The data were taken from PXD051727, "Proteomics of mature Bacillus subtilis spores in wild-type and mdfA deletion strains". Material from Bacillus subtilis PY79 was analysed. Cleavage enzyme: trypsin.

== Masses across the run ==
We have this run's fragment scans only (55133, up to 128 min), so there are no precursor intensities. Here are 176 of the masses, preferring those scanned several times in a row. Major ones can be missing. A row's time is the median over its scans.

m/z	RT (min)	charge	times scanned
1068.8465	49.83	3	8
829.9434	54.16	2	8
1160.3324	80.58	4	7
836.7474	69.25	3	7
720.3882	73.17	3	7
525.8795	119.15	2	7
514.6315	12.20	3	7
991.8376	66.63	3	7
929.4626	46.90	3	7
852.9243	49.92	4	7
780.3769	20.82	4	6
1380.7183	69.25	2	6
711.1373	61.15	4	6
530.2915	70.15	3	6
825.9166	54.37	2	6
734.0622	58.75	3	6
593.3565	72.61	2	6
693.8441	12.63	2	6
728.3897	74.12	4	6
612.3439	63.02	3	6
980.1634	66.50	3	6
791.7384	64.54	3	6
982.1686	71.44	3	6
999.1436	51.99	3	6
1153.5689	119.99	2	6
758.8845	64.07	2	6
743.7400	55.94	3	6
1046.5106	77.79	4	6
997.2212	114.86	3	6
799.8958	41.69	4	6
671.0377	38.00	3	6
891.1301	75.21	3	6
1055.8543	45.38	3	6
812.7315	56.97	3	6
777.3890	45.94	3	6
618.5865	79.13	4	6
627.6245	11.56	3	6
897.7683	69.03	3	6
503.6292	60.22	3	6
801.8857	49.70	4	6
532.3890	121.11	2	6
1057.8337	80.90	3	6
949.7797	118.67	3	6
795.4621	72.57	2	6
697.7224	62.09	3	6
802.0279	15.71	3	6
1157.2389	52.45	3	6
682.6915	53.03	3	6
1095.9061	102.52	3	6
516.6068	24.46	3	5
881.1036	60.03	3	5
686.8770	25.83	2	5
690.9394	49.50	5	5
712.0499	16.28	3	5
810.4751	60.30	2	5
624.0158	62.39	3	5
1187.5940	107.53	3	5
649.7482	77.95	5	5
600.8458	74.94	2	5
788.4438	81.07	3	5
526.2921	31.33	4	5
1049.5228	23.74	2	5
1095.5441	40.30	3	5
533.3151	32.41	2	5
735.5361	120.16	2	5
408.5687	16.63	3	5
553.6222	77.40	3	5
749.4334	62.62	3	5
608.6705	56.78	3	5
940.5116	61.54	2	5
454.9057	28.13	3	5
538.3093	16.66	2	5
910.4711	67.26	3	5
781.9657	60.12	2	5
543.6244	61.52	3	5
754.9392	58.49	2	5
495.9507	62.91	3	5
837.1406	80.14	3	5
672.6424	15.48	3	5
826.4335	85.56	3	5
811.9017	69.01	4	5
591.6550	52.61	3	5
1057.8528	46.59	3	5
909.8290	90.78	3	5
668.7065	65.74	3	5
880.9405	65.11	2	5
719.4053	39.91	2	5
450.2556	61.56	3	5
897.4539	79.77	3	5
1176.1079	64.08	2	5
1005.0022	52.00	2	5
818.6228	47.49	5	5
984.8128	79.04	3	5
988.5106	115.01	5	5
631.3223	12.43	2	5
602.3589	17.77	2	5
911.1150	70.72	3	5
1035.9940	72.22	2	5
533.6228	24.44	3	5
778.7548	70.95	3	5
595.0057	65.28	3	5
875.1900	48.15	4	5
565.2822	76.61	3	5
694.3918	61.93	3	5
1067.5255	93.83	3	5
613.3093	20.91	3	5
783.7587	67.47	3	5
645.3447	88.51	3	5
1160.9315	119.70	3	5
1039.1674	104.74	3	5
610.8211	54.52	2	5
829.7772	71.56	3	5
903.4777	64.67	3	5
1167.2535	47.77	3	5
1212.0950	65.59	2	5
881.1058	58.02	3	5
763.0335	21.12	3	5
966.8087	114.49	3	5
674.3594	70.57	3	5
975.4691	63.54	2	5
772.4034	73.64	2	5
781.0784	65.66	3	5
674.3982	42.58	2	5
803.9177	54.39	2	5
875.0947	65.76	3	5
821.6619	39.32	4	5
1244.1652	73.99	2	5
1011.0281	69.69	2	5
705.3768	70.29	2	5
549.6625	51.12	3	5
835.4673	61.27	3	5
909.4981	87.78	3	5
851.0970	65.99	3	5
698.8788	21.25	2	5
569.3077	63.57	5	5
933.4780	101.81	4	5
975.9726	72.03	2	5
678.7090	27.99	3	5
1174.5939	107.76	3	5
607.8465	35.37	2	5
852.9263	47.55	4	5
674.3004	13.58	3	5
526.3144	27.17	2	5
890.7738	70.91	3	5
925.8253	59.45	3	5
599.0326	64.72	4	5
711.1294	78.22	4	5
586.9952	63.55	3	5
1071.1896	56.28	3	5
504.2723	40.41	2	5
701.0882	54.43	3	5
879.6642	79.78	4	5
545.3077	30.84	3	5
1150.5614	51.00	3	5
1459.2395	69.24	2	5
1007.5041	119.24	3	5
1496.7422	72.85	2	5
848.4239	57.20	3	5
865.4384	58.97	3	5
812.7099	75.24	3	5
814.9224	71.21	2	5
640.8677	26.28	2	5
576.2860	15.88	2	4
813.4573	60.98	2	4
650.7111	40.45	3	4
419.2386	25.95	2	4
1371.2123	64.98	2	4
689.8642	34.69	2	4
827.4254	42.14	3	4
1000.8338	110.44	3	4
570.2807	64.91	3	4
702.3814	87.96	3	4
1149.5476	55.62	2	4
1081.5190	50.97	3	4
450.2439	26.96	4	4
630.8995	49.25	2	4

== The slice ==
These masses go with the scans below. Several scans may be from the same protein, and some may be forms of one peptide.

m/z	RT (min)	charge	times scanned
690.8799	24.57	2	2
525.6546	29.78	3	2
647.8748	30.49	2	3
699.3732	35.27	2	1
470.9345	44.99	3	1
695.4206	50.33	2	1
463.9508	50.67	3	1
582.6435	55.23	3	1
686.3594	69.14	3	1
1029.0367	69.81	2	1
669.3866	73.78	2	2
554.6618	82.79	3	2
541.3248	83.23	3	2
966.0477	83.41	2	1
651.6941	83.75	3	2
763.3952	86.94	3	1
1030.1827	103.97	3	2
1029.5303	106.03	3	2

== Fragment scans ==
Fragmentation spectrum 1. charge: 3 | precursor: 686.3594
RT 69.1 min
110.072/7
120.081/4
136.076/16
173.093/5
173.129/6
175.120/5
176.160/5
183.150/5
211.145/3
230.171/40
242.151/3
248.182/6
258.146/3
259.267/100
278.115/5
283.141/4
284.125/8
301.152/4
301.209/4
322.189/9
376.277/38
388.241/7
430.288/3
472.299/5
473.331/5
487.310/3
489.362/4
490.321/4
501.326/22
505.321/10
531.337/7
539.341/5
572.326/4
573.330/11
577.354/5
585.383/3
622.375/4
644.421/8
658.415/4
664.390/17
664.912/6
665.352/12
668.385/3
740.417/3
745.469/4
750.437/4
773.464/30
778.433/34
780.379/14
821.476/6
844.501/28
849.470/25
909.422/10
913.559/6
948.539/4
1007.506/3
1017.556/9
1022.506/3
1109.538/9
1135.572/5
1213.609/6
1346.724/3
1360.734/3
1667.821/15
Peak assignments:
y(1) +K(tmt): 376.277
y(2) +E: 505.321
y(3) +C(cam): 665.352
y(4) +D: 780.379
y(5) +E: 909.422
y(6) +L: 1022.506
y(7) +S: 1109.538
b(1) +(tmt)-A: 301.209
b(2) +S: 388.241
b(3) +I: 501.326
b(4) +Y: 664.390
b(5) +N: 778.433
b(6) +A: 849.470
b(7) +V: 948.539
y(2)-H2O: 487.310
b(8)-H2O: 1017.556
a(3): 473.331
a(5): 750.437
a(6): 821.476
int. AVS: 258.146
imm(Y): 136.076
whole tag: 230.171
Sequences that fit:
* (tmt)-ASIYNAVSLEDC(cam)EK(tmt): confident

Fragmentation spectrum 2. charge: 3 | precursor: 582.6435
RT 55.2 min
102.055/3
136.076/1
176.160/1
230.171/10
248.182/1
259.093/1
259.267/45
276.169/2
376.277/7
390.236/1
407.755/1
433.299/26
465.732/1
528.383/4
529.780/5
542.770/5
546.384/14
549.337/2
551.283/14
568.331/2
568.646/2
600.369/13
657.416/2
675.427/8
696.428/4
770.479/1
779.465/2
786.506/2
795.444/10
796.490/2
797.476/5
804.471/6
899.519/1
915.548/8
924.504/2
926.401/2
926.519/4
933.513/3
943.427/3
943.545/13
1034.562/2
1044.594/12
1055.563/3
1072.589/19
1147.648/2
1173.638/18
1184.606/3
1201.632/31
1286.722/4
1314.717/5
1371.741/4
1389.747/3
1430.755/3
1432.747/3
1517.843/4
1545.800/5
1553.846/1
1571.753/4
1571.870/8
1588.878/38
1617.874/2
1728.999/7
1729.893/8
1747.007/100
Peak assignments: -
Sequences that fit: unknown

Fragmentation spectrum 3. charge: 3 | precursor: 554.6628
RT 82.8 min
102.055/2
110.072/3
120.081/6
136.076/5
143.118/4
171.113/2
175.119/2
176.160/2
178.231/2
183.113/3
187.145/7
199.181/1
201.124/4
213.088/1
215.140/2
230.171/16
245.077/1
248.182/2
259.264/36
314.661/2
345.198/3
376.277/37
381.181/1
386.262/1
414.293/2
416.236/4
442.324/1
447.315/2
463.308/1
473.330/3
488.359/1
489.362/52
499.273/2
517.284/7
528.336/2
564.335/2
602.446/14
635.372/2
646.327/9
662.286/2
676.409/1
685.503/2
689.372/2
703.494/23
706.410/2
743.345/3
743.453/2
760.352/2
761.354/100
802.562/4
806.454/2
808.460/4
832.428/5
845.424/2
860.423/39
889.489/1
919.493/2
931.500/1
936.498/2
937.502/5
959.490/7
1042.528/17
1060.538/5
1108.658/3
Peak assignments:
y(1) +K(tmt): 376.277
y(2) +L: 489.362
y(3) +I: 602.446
y(4) +T: 703.494
y(5) +V: 802.562
b(1) +(tmt)-D: 345.198
b(2) +A: 416.236
b(3) +T: 517.284
b(4) +E: 646.327
b(5) +D: 761.354
b(6) +V: 860.423
b(7) +V: 959.490
b(8) +T: 1060.538
b(3)-H2O: 499.273
b(5)-H2O: 743.345
b(8)-H2O: 1042.528
a(6): 832.428
a(7): 931.500
int. VT-H2O: 183.113
int. TI-CO: 187.145
int. VT: 201.124
int. TI: 215.140
int. ED: 245.077
imm(E): 102.055
whole tag: 230.171
Sequences that fit:
* (tmt)-DATEDVVTILK(tmt): confident

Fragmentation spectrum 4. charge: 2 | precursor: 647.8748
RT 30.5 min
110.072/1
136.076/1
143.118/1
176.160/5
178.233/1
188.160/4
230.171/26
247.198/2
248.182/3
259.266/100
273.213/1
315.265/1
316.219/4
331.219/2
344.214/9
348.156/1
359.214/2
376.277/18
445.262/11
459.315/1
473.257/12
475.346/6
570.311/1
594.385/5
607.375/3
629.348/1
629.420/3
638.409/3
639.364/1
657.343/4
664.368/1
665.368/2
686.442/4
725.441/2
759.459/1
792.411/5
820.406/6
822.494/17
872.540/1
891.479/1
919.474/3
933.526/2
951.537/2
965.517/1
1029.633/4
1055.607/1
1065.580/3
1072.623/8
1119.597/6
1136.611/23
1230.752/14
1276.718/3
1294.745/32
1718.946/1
Peak assignments:
y(1) +K(tmt): 376.277
y(2) +V: 475.346
y(3) +Y: 638.409
y(4) +S: 725.441
y(5) +P: 822.494
y(6) +E: 951.537
b(1) +(tmt)-N: 344.214
b(2) +E: 473.257
b(3) +P: 570.311
b(4) +S: 657.343
b(5) +Y: 820.406
b(6) +V: 919.474
y(6)-H2O: 933.526
a(1): 316.219
a(2): 445.262
a(4): 629.348
a(5): 792.411
a(6): 891.479
parent-NH3^2+: 639.364
parent: 1294.745
int. PSY: 348.156
imm(Y): 136.076
whole tag: 230.171
Sequences that fit:
* (tmt)-NEPSYVK(tmt): confident

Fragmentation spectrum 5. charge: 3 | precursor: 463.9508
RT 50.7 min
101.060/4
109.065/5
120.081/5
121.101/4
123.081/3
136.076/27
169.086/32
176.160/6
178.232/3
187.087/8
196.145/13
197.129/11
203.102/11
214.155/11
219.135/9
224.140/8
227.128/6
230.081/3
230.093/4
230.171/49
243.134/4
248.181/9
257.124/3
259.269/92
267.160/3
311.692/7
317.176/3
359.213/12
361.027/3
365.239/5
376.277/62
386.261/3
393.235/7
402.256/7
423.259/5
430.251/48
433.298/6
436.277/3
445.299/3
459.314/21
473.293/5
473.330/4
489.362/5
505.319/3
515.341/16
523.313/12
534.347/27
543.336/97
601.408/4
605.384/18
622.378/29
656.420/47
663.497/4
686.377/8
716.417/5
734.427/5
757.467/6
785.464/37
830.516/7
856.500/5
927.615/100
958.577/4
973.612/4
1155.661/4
Peak assignments:
y(1) +K(tmt): 376.277
y(3) +AS: 534.347
y(4) +A: 605.384
y(5) +E: 734.427
b(1) +(tmt)-E: 359.213
b(2) +A: 430.251
b(3) +I: 543.336
b(4) +I: 656.420
b(5) +E: 785.464
b(6) +A: 856.500
y(2)-H2O: 445.299
y(5)-H2O: 716.417
a(2): 402.256
a(3): 515.341
a(5): 757.467
whole tag: 230.171
Sequences that fit:
* (tmt)-EAIIEAASK(tmt): confident

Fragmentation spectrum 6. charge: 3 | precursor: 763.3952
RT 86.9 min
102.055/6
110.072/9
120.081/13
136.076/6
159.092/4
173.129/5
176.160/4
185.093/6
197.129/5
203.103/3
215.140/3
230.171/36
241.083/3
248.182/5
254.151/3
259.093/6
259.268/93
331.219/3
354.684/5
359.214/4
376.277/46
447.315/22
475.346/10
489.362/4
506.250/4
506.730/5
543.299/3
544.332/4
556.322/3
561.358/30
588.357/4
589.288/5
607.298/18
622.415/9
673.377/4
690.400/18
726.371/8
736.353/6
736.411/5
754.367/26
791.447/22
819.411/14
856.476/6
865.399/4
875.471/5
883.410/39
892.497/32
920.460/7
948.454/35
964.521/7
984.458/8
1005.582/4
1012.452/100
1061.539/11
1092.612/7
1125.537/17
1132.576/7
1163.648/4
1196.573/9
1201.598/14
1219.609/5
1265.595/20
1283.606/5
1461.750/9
Peak assignments:
y(1) +K(tmt): 376.277
y(2) +A: 447.315
y(3) +N: 561.358
y(4) +E: 690.400
y(5) +T: 791.447
y(6) +T: 892.497
y(7) +I: 1005.582
y(8) +S: 1092.612
y(9) +A: 1163.648
b(1) +(tmt)-E: 359.214
b(2) +M(ox): 506.250
b(3) +T: 607.298
b(4) +F: 754.367
b(5) +E: 883.410
b(6) +E: 1012.452
b(7) +I: 1125.537
b(8) +A: 1196.573
b(9) +S: 1283.606
y(3)-NH3: 544.332
y(4)-NH3: 673.377
y(6)-NH3: 875.471
b(3)-CH4SO: 543.299
b(3)-H2O: 589.288
b(4)-H2O: 736.353
b(5)-CH4SO: 819.411
b(5)-H2O: 865.399
b(6)-CH4SO: 948.454
b(7)-CH4SO: 1061.539
b(8)-CH4SO: 1132.576
b(9)-CH4SO: 1219.609
b(9)-H2O: 1265.595
a(1): 331.219
a(4): 726.371
a(6): 984.458
int. TT-H2O: 185.093
int. IT-H2O: 197.129
int. TT: 203.103
int. IT: 215.140
int. EE-H2O: 241.083
int. EE: 259.093
imm(E): 102.055
imm(F): 120.081
whole tag: 230.171
Sequences that fit:
* (tmt)-EM(ox)TFEEIASITTENAK(tmt): confident

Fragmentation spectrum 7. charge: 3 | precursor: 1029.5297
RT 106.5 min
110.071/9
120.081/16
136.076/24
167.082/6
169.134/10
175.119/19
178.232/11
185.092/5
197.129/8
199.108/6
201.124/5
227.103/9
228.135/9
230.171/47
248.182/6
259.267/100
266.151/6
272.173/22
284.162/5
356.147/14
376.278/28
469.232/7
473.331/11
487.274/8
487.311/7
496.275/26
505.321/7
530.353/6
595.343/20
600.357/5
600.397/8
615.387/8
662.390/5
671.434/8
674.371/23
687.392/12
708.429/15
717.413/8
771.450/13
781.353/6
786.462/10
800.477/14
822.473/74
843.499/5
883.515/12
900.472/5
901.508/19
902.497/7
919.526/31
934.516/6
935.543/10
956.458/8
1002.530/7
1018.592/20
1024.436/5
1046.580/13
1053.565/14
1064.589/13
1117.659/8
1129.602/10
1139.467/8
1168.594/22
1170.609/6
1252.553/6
Peak assignments:
y(1) +R: 175.119
y(6): 781.353
y(8) +QD: 1024.436
y(9) +D: 1139.467
y(10) +L: 1252.553
b(3) +(tmt)-SGI: 487.311
b(4) +L: 600.397
b(5) +A: 671.434
b(6) +E: 800.477
b(8) +TY: 1064.589
b(7)-H2O: 883.515
b(8)-H2O: 1046.580
imm(F): 120.081
imm(Y): 136.076
whole tag: 230.171
Sequences that fit:
* (tmt)-SGILAETYPSVFVIQLDQDENSFER: fairly confident
Probable co-eluting peptide: (tmt)-GAEISVDEVAEM(ox)LNTINYEVVSTLSR, 3+, precursor 1028.86. Ions: b(3) 487.274, b(4) 600.357, y(6) 662.390, b(5) 687.392, b(6) 786.462, y(9) 1053.565, b(9) 1129.602

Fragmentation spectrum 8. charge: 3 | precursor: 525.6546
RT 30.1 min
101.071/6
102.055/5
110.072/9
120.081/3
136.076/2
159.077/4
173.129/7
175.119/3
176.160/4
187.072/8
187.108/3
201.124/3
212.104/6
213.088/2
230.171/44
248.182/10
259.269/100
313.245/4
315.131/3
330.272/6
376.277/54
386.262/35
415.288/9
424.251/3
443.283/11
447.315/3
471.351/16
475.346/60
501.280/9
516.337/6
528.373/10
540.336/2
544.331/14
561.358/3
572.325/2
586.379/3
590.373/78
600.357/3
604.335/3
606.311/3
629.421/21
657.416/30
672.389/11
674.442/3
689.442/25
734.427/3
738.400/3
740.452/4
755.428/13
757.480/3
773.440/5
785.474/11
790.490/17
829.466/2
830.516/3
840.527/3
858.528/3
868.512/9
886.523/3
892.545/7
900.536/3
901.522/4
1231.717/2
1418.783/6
Peak assignments:
y(1) +K(tmt): 376.277
y(2) +V: 475.346
y(3) +D: 590.373
y(4) +V: 689.442
y(5) +T: 790.490
b(2) +IK(tmt): 471.351
b(3) +G: 528.373
b(4) +E: 657.416
b(5) +Q: 785.474
b(6) +T: 886.523
y(6)-H2O: 900.536
y(6)-NH3: 901.522
b(6)-H2O: 868.512
a(4): 629.421
a(5): 757.480
a(6): 858.528
int. GE-CO: 159.077
int. TV-CO: 173.129
int. GE: 187.072
int. TV: 201.124
int. GEQ: 315.131
int. K(tmt)G: 415.288
int. K(tmt)GE: 544.331
int. K(tmt)GEQ: 672.389
imm(Q): 101.071
imm(E): 102.055
whole tag: 230.171
Sequences that fit:
* IK(tmt)GEQTVDVK(tmt): confident

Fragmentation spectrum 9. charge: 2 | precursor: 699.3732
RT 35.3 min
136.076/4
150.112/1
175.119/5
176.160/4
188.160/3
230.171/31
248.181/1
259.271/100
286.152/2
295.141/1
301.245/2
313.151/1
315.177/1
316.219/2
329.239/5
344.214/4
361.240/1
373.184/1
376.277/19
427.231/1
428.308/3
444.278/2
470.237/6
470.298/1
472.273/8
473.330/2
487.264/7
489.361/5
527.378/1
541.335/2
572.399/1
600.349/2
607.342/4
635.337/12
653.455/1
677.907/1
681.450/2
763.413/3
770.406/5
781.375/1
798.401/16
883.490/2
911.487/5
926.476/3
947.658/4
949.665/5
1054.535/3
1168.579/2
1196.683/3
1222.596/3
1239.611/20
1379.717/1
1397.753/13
Peak assignments:
y(1) +R: 175.119
y(4) +PSQ: 487.264
y(5) +I: 600.349
y(6) +Y: 763.413
y(7) +Y: 926.476
y(8) +Q: 1054.535
b(1) +(tmt)-N: 344.214
b(2) +Q: 472.273
b(3) +Y: 635.337
b(4) +Y: 798.401
b(5) +I: 911.487
y(2)-NH3: 286.152
y(3)-NH3: 373.184
y(4)-NH3: 470.237
b(4)-NH3: 781.375
a(1): 316.219
a(2): 444.278
a(3): 607.342
a(4): 770.406
a(5): 883.490
int. PSQ-H2O: 295.141
int. PSQ: 313.151
imm(Y): 136.076
whole tag: 230.171
Sequences that fit:
* (tmt)-NQYYIPSQR: confident

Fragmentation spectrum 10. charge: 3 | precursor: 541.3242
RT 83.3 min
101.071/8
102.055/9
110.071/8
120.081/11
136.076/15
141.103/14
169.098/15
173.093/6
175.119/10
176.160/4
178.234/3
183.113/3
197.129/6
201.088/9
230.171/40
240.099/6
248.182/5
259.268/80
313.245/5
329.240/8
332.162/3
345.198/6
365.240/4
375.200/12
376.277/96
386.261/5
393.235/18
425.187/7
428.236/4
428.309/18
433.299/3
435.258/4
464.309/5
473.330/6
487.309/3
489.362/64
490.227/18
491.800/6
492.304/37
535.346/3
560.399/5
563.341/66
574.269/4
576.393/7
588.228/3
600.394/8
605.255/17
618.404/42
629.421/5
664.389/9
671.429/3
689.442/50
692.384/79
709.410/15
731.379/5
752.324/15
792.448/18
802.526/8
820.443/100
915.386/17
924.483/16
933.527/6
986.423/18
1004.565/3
Peak assignments:
y(1) +K(tmt): 376.277
y(2) +L: 489.362
y(3) +E: 618.404
y(4) +A: 689.442
y(5) +I: 802.526
b(1) +(tmt)-Y: 393.235
b(2) +V: 492.304
b(3) +A: 563.341
b(4) +E: 692.384
b(5) +Q: 820.443
b(6) +I: 933.527
b(7) +A: 1004.565
y(3)-H2O: 600.394
y(4)-H2O: 671.429
a(1): 365.240
a(2): 464.309
a(3): 535.346
a(4): 664.389
a(5): 792.448
int. AE-CO: 173.093
int. AE: 201.088
imm(Q): 101.071
imm(E): 102.055
imm(Y): 136.076
whole tag: 230.171
Sequences that fit:
* (tmt)-YVAEQIAELK(tmt): confident

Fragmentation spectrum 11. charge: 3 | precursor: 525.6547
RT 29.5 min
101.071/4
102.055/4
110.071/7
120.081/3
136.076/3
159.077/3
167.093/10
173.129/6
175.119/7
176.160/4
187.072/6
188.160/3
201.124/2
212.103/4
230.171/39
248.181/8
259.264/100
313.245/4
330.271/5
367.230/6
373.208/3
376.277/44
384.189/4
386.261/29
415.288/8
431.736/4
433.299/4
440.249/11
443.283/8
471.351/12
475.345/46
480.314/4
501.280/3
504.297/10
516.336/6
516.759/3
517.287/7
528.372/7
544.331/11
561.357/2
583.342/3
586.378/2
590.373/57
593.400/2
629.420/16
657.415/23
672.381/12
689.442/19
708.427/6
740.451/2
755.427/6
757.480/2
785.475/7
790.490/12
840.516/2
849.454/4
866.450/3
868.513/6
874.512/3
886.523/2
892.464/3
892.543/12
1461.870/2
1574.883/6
The same precursor as scan 8. The peaks in common include that scan's b(4), b(5), b(6), y(1), y(2), y(3), y(4) and y(5).
Peak assignments:
y(1) +K(tmt): 376.277
y(2) +V: 475.345
y(3) +D: 590.373
y(4) +V: 689.442
y(5) +T: 790.490
y(9): 1461.870
b(2) +IK(tmt): 471.351
b(3) +G: 528.372
b(4) +E: 657.415
b(5) +Q: 785.475
b(6) +T: 886.523
b(6)-H2O: 868.513
a(4): 629.420
a(5): 757.480
int. K(tmt)GE: 544.331
imm(Q): 101.071
imm(E): 102.055
whole tag: 230.171
Sequences that fit:
* IK(tmt)GEQTVDVK(tmt): confident

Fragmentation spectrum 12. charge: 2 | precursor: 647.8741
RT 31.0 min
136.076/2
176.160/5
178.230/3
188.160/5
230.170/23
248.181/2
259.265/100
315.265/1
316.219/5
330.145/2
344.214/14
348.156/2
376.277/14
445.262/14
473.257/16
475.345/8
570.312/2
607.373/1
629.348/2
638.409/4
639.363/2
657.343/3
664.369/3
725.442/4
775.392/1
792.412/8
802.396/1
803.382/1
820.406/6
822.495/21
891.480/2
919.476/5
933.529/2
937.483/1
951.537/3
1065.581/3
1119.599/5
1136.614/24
Same precursor as scan 4. Shared peaks include scan 4's b(5), b(6), y(1), y(2), y(3), y(4), y(5) and y(6).
Peak assignments:
y(1) +K(tmt): 376.277
y(2) +V: 475.345
y(3) +Y: 638.409
y(4) +S: 725.442
y(5) +P: 822.495
y(6) +E: 951.537
b(1) +(tmt)-N: 344.214
b(2) +E: 473.257
b(3) +P: 570.312
b(4) +S: 657.343
b(5) +Y: 820.406
b(6) +V: 919.476
y(6)-H2O: 933.529
b(5)-H2O: 802.396
b(5)-NH3: 803.382
a(1): 316.219
a(2): 445.262
a(4): 629.348
a(5): 792.412
a(6): 891.480
parent-NH3^2+: 639.363
int. PSY-H2O: 330.145
int. PSY: 348.156
imm(Y): 136.076
whole tag: 230.170
Sequences that fit:
* (tmt)-NEPSYVK(tmt): confident

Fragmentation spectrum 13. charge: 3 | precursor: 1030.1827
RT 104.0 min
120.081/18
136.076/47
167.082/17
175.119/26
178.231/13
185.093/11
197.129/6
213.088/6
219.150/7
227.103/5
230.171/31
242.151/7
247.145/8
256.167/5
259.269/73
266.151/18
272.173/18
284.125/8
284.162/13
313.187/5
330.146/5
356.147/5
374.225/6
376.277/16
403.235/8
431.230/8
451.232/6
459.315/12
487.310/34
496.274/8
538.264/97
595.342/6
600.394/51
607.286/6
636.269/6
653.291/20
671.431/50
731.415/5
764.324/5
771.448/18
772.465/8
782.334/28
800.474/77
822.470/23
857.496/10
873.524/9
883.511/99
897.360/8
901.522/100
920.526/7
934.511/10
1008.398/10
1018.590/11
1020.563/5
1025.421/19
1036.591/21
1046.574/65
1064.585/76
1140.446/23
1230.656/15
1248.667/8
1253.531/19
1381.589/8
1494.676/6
Peak assignments:
y(1) +R: 175.119
y(3) +FE: 451.232
y(4) +S: 538.264
y(5) +N(deam): 653.291
y(6) +E: 782.334
y(7) +D: 897.360
y(8) +Q: 1025.421
y(9) +D: 1140.446
y(10) +L: 1253.531
y(11) +Q: 1381.589
y(12) +I: 1494.676
b(2) +(tmt)-SG: 374.225
b(3) +I: 487.310
b(4) +L: 600.394
b(5) +A: 671.431
b(6) +E: 800.474
b(7) +T: 901.522
b(8) +Y: 1064.585
b(10) +PS: 1248.667
y(5)-NH3: 636.269
y(6)-H2O: 764.324
y(8)-NH3: 1008.398
b(7)-H2O: 883.511
b(8)-H2O: 1046.574
b(10)-H2O: 1230.656
a(3): 459.315
a(7): 873.524
a(8): 1036.591
int. PS-H2O: 167.082
int. PS: 185.093
int. VF-CO: 219.150
int. IQ: 242.151
int. VF: 247.145
int. PSV-H2O: 266.151
int. PSV: 284.162
int. PSVF: 431.230
imm(F): 120.081
imm(Y): 136.076
whole tag: 230.171
Sequences that fit:
* (tmt)-SGILAETYPSVFVIQLDQDEN(deam)SFER at M+1: fairly confident

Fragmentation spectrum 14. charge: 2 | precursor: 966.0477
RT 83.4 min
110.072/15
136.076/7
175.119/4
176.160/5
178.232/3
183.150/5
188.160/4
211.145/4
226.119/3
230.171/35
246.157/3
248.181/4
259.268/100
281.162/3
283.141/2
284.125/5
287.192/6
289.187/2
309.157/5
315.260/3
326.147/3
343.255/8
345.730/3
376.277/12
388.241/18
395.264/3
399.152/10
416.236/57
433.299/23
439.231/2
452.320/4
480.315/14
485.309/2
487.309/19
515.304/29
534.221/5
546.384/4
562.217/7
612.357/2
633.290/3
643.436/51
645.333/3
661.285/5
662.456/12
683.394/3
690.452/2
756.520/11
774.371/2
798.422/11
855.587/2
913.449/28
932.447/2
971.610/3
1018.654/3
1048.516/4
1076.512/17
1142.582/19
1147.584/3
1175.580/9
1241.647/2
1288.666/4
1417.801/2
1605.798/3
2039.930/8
Peak assignments:
y(1) +K(tmt): 376.277
y(2) +G: 433.299
y(3) +I: 546.384
y(4) +P: 643.436
y(5) +L: 756.520
y(6) +V: 855.587
y(7) +Y: 1018.654
b(1) +(tmt)-G: 287.192
b(2) +E: 416.236
b(3) +V: 515.304
b(4) +P: 612.357
b(5) +A: 683.394
b(6) +D: 798.422
b(7) +D: 913.449
b(8) +Y: 1076.512
b(9) +V: 1175.580
b(10) +L: 1288.666
a(2): 388.241
a(3): 487.309
a(8): 1048.516
a(9): 1147.584
int. LP-CO: 183.150
int. LP: 211.145
int. PAD: 284.125
int. PADD: 399.152
int. PADDY: 562.217
int. PADDYV: 661.285
imm(Y): 136.076
whole tag: 230.171
Sequences that fit:
* (tmt)-GEVPADDYVLPIGK(tmt): confident

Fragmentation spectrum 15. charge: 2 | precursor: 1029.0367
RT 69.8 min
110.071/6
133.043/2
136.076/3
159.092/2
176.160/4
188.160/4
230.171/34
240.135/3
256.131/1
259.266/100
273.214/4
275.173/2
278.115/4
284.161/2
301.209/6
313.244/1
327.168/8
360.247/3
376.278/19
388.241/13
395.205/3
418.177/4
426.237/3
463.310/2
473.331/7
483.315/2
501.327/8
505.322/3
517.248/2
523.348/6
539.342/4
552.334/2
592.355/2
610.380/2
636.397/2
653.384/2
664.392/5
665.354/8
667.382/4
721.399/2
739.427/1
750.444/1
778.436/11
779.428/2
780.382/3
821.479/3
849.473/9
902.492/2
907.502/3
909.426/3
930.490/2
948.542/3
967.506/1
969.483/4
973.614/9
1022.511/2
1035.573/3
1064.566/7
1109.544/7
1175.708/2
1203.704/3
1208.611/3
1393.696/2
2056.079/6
The same neutral mass as scan 1, in a different charge state. The peaks in common include that scan's b(7), y(1), y(2), y(3), y(4), y(5), y(6) and y(7).
Peak assignments:
y(1) +K(tmt): 376.278
y(2) +E: 505.322
y(3) +C(cam): 665.354
y(4) +D: 780.382
y(5) +E: 909.426
y(6) +L: 1022.511
y(7) +S: 1109.544
y(8) +V: 1208.611
y(10) +NA: 1393.696
b(1) +(tmt)-A: 301.209
b(2) +S: 388.241
b(3) +I: 501.327
b(4) +Y: 664.392
b(5) +N: 778.436
b(6) +A: 849.473
b(7) +V: 948.542
b(8) +S: 1035.573
b(3)-H2O: 483.315
a(1): 273.214
a(2): 360.247
a(3): 473.331
a(4): 636.397
a(5): 750.444
a(6): 821.479
imm(C(cam)): 133.043
imm(Y): 136.076
whole tag: 230.171
Sequences that fit:
* (tmt)-ASIYNAVSLEDC(cam)EK(tmt): confident

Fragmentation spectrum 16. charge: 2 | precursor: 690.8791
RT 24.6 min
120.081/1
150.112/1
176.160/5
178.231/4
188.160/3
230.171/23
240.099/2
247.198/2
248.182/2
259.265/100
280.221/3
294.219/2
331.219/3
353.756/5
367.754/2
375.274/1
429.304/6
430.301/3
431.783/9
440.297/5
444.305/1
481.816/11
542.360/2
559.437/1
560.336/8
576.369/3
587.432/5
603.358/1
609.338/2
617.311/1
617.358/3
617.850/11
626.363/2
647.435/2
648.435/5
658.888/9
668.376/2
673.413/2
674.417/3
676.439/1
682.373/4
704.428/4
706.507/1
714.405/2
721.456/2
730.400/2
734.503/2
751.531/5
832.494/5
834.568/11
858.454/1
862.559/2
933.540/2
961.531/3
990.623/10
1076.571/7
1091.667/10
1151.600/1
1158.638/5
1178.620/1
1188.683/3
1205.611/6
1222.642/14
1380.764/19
Peak assignments:
b(1) +(tmt)-K(tmt): 587.432
b(2) +F: 734.503
b(3) +Q: 862.559
b(4) +Q: 990.623
b(5)^2+ +E: 560.336
b(6)^2+ +N: 617.358
a(1): 559.437
a(2): 706.507
a(3): 834.568
parent-NH3^2+: 682.373
parent: 1380.764
imm(F): 120.081
whole tag: 230.171
Sequences that fit:
* (tmt)-K(tmt)FQQENE: fairly confident

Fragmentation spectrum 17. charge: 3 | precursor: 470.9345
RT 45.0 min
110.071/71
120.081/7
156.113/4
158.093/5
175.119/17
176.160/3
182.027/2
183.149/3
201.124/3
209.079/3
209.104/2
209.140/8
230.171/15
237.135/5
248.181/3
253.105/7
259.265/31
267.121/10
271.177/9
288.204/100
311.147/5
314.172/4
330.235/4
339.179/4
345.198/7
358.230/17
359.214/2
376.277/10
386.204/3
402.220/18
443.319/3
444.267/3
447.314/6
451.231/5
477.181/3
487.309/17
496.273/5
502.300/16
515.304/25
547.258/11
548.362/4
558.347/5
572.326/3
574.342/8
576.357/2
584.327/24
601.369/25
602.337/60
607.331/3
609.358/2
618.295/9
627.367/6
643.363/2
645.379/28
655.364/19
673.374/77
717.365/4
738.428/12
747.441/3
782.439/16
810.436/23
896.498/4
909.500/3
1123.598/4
Peak assignments:
y(1) +R: 175.119
y(2) +L: 288.204
y(4) +VD: 502.300
y(5) +V: 601.369
y(6) +H: 738.428
y(8) +SA: 896.498
b(1) +(tmt)-D: 345.198
b(2) +G: 402.220
b(3) +I: 515.304
b(4) +S: 602.337
b(5) +A: 673.374
b(6) +H: 810.436
b(7) +V: 909.500
b(9) +VD: 1123.598
y(1)-NH3: 158.093
y(2)-NH3: 271.177
y(3)-NH3: 386.204
b(4)-H2O: 584.327
b(5)-H2O: 655.364
a(3): 487.309
a(4): 574.342
a(5): 645.379
a(6): 782.439
int. IS: 201.124
int. AH: 209.104
int. HV-CO: 209.140
int. HV: 237.135
int. VVD: 314.172
int. HVVD: 451.231
imm(H): 110.071
whole tag: 230.171
Sequences that fit:
* (tmt)-DGISAHVVDLR: confident

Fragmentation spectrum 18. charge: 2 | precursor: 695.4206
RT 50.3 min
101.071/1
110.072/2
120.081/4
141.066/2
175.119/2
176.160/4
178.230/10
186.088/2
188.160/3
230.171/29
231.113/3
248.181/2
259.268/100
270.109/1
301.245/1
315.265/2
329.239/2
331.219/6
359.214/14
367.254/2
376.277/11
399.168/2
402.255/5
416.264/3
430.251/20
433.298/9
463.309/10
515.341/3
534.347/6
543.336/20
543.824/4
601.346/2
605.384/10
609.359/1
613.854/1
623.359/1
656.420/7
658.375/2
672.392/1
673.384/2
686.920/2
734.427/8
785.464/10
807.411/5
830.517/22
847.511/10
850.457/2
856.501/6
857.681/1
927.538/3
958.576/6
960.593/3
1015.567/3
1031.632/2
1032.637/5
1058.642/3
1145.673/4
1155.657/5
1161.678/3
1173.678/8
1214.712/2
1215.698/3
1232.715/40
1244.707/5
Same neutral mass as scan 5, at another charge and at about the same time. Recurring here: that scan's b(3), b(4), b(5), b(6), y(1), y(3), y(4) and y(5).
Peak assignments:
y(1) +K(tmt): 376.277
y(2) +S: 463.309
y(3) +A: 534.347
y(4) +A: 605.384
y(5) +E: 734.427
y(6) +I: 847.511
y(7) +I: 960.593
y(8) +A: 1031.632
b(1) +(tmt)-E: 359.214
b(2) +A: 430.251
b(3) +I: 543.336
b(4) +I: 656.420
b(5) +E: 785.464
b(6) +A: 856.501
b(7) +A: 927.538
a(1): 331.219
a(2): 402.255
a(3): 515.341
whole tag: 230.171
Sequences that fit:
* (tmt)-EAIIEAASK(tmt): confident

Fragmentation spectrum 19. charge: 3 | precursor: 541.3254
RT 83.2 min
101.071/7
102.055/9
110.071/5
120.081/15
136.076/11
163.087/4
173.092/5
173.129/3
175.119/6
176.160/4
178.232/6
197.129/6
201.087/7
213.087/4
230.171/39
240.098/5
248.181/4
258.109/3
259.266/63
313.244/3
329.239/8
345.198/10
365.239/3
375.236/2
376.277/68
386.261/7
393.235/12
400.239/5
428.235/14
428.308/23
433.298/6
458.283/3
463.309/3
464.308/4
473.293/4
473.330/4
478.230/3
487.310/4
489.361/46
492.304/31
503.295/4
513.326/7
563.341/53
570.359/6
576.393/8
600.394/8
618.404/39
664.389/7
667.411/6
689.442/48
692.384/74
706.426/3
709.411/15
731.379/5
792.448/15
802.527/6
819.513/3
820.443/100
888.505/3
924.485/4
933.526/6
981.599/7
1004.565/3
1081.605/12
Same precursor as scan 10 and at about the same time. Shared peaks include that scan's b(5), b(6), b(7), y(1), y(2), y(3), y(4) and y(5).
Peak assignments:
y(1) +K(tmt): 376.277
y(2) +L: 489.361
y(3) +E: 618.404
y(4) +A: 689.442
y(5) +I: 802.527
b(1) +(tmt)-Y: 393.235
b(2) +V: 492.304
b(3) +A: 563.341
b(4) +E: 692.384
b(5) +Q: 820.443
b(6) +I: 933.526
b(7) +A: 1004.565
y(3)-H2O: 600.394
a(1): 365.239
a(2): 464.308
a(4): 664.389
a(5): 792.448
int. AE-CO: 173.092
int. AE: 201.087
int. EQ-H2O: 240.098
int. EQ: 258.109
imm(Q): 101.071
imm(E): 102.055
imm(Y): 136.076
whole tag: 230.171
Sequences that fit:
* (tmt)-YVAEQIAELK(tmt): confident

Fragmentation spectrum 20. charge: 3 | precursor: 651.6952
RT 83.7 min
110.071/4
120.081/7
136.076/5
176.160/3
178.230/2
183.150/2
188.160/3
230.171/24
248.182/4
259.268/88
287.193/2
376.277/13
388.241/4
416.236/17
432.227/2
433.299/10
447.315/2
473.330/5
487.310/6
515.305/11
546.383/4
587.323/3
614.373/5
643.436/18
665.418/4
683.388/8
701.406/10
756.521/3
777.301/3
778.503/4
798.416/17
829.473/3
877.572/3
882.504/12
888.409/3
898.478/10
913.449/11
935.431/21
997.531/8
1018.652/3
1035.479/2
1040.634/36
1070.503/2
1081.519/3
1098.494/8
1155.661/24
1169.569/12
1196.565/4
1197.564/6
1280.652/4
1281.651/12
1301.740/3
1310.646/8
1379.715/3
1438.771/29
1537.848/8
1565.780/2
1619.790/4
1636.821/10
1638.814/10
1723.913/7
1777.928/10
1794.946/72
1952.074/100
Peak assignments: -
Sequences that fit: no reliable match

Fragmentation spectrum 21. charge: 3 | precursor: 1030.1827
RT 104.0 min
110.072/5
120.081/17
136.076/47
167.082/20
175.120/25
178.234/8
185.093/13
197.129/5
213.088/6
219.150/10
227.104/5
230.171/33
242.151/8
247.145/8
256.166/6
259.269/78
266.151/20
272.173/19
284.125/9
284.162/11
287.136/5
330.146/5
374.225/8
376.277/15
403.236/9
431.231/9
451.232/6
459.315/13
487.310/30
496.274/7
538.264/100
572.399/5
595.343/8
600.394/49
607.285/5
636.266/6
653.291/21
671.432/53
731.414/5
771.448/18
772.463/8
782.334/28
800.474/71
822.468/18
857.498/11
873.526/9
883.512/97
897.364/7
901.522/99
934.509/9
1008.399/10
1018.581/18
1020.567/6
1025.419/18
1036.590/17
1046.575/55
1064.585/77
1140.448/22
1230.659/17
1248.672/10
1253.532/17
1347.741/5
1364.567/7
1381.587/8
Peak assignments:
y(1) +R: 175.120
y(3) +FE: 451.232
y(4) +S: 538.264
y(5) +N(deam): 653.291
y(6) +E: 782.334
y(7) +D: 897.364
y(8) +Q: 1025.419
y(9) +D: 1140.448
y(10) +L: 1253.532
y(11) +Q: 1381.587
b(2) +(tmt)-SG: 374.225
b(3) +I: 487.310
b(4) +L: 600.394
b(5) +A: 671.432
b(6) +E: 800.474
b(7) +T: 901.522
b(8) +Y: 1064.585
b(10) +PS: 1248.672
b(11) +V: 1347.741
y(2)-NH3: 287.136
y(5)-NH3: 636.266
y(8)-NH3: 1008.399
y(11)-NH3: 1364.567
b(7)-H2O: 883.512
b(8)-H2O: 1046.575
b(10)-H2O: 1230.659
a(3): 459.315
a(4): 572.399
a(7): 873.526
a(8): 1036.590
int. PS-H2O: 167.082
int. PS: 185.093
int. VF-CO: 219.150
int. IQ: 242.151
int. VF: 247.145
int. PSV-H2O: 266.151
int. PSV: 284.162
int. PSVF: 431.231
imm(F): 120.081
imm(Y): 136.076
whole tag: 230.171
Sequences that fit:
* (tmt)-SGILAETYPSVFVIQLDQDEN(deam)SFER at M+1: fairly confident

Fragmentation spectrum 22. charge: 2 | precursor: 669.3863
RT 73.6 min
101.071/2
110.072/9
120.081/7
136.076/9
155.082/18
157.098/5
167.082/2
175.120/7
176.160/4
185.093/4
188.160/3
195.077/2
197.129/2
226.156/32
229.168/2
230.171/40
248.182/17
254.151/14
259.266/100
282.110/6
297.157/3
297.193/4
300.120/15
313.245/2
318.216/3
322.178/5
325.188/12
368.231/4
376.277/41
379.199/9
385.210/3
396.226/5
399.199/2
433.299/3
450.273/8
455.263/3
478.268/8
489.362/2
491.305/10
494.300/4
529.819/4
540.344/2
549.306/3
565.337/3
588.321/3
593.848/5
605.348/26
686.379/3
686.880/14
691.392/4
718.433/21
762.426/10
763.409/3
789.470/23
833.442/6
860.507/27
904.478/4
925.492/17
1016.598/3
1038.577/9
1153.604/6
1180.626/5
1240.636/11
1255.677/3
Peak assignments: -
Sequences that fit: none found

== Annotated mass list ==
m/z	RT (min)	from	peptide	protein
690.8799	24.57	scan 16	(tmt)-K(tmt)FQQENE	serC
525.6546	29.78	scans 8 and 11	IK(tmt)GEQTVDVK(tmt)	yhbJ
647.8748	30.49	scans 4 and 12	(tmt)-NEPSYVK(tmt)	yabD
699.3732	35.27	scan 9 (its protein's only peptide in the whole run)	(tmt)-NQYYIPSQR	yaaC (rests on one peptide)
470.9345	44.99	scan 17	(tmt)-DGISAHVVDLR	bfmBAB
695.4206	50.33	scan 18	(tmt)-EAIIEAASK(tmt)	bfmBAB
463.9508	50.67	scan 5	(tmt)-EAIIEAASK(tmt)	bfmBAB
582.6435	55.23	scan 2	not assigned	-
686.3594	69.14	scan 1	(tmt)-ASIYNAVSLEDC(cam)EK(tmt)	serC
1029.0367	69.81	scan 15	(tmt)-ASIYNAVSLEDC(cam)EK(tmt)	serC
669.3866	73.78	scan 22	not assigned	-
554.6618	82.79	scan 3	(tmt)-DATEDVVTILK(tmt)	yabD
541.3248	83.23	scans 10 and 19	(tmt)-YVAEQIAELK(tmt)	yabD
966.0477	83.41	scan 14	(tmt)-GEVPADDYVLPIGK(tmt)	bfmBAB
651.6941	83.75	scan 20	not assigned	-
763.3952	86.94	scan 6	(tmt)-EM(ox)TFEEIASITTENAK(tmt)	yabD
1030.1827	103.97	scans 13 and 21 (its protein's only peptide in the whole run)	(tmt)-SGILAETYPSVFVIQLDQDEN(deam)SFER at M+1	veg (rests on one peptide)
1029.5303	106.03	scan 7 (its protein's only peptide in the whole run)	(tmt)-SGILAETYPSVFVIQLDQDENSFER	veg (rests on one peptide)

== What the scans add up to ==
- Scans 1, 15 and 16: 2 peptides of Phosphoserine aminotransferase (serC, P80862). These scans cover residues 333-346 and 353-359 of its 359 residues.
- Scans 3, 4, 6, 10, 12 and 19: 4 peptides of Uncharacterized metal-dependent hydrolase YabD (yabD, P37545). These scans cover residues 131-141 and 217-249 of its 255 residues.
- Scans 5, 14, 17 and 18: 3 peptides of 2-oxoisovalerate dehydrogenase subunit beta (bfmBAB, P37941). These scans cover residues 182-195, 227-237 and 245-253 of its 327 residues.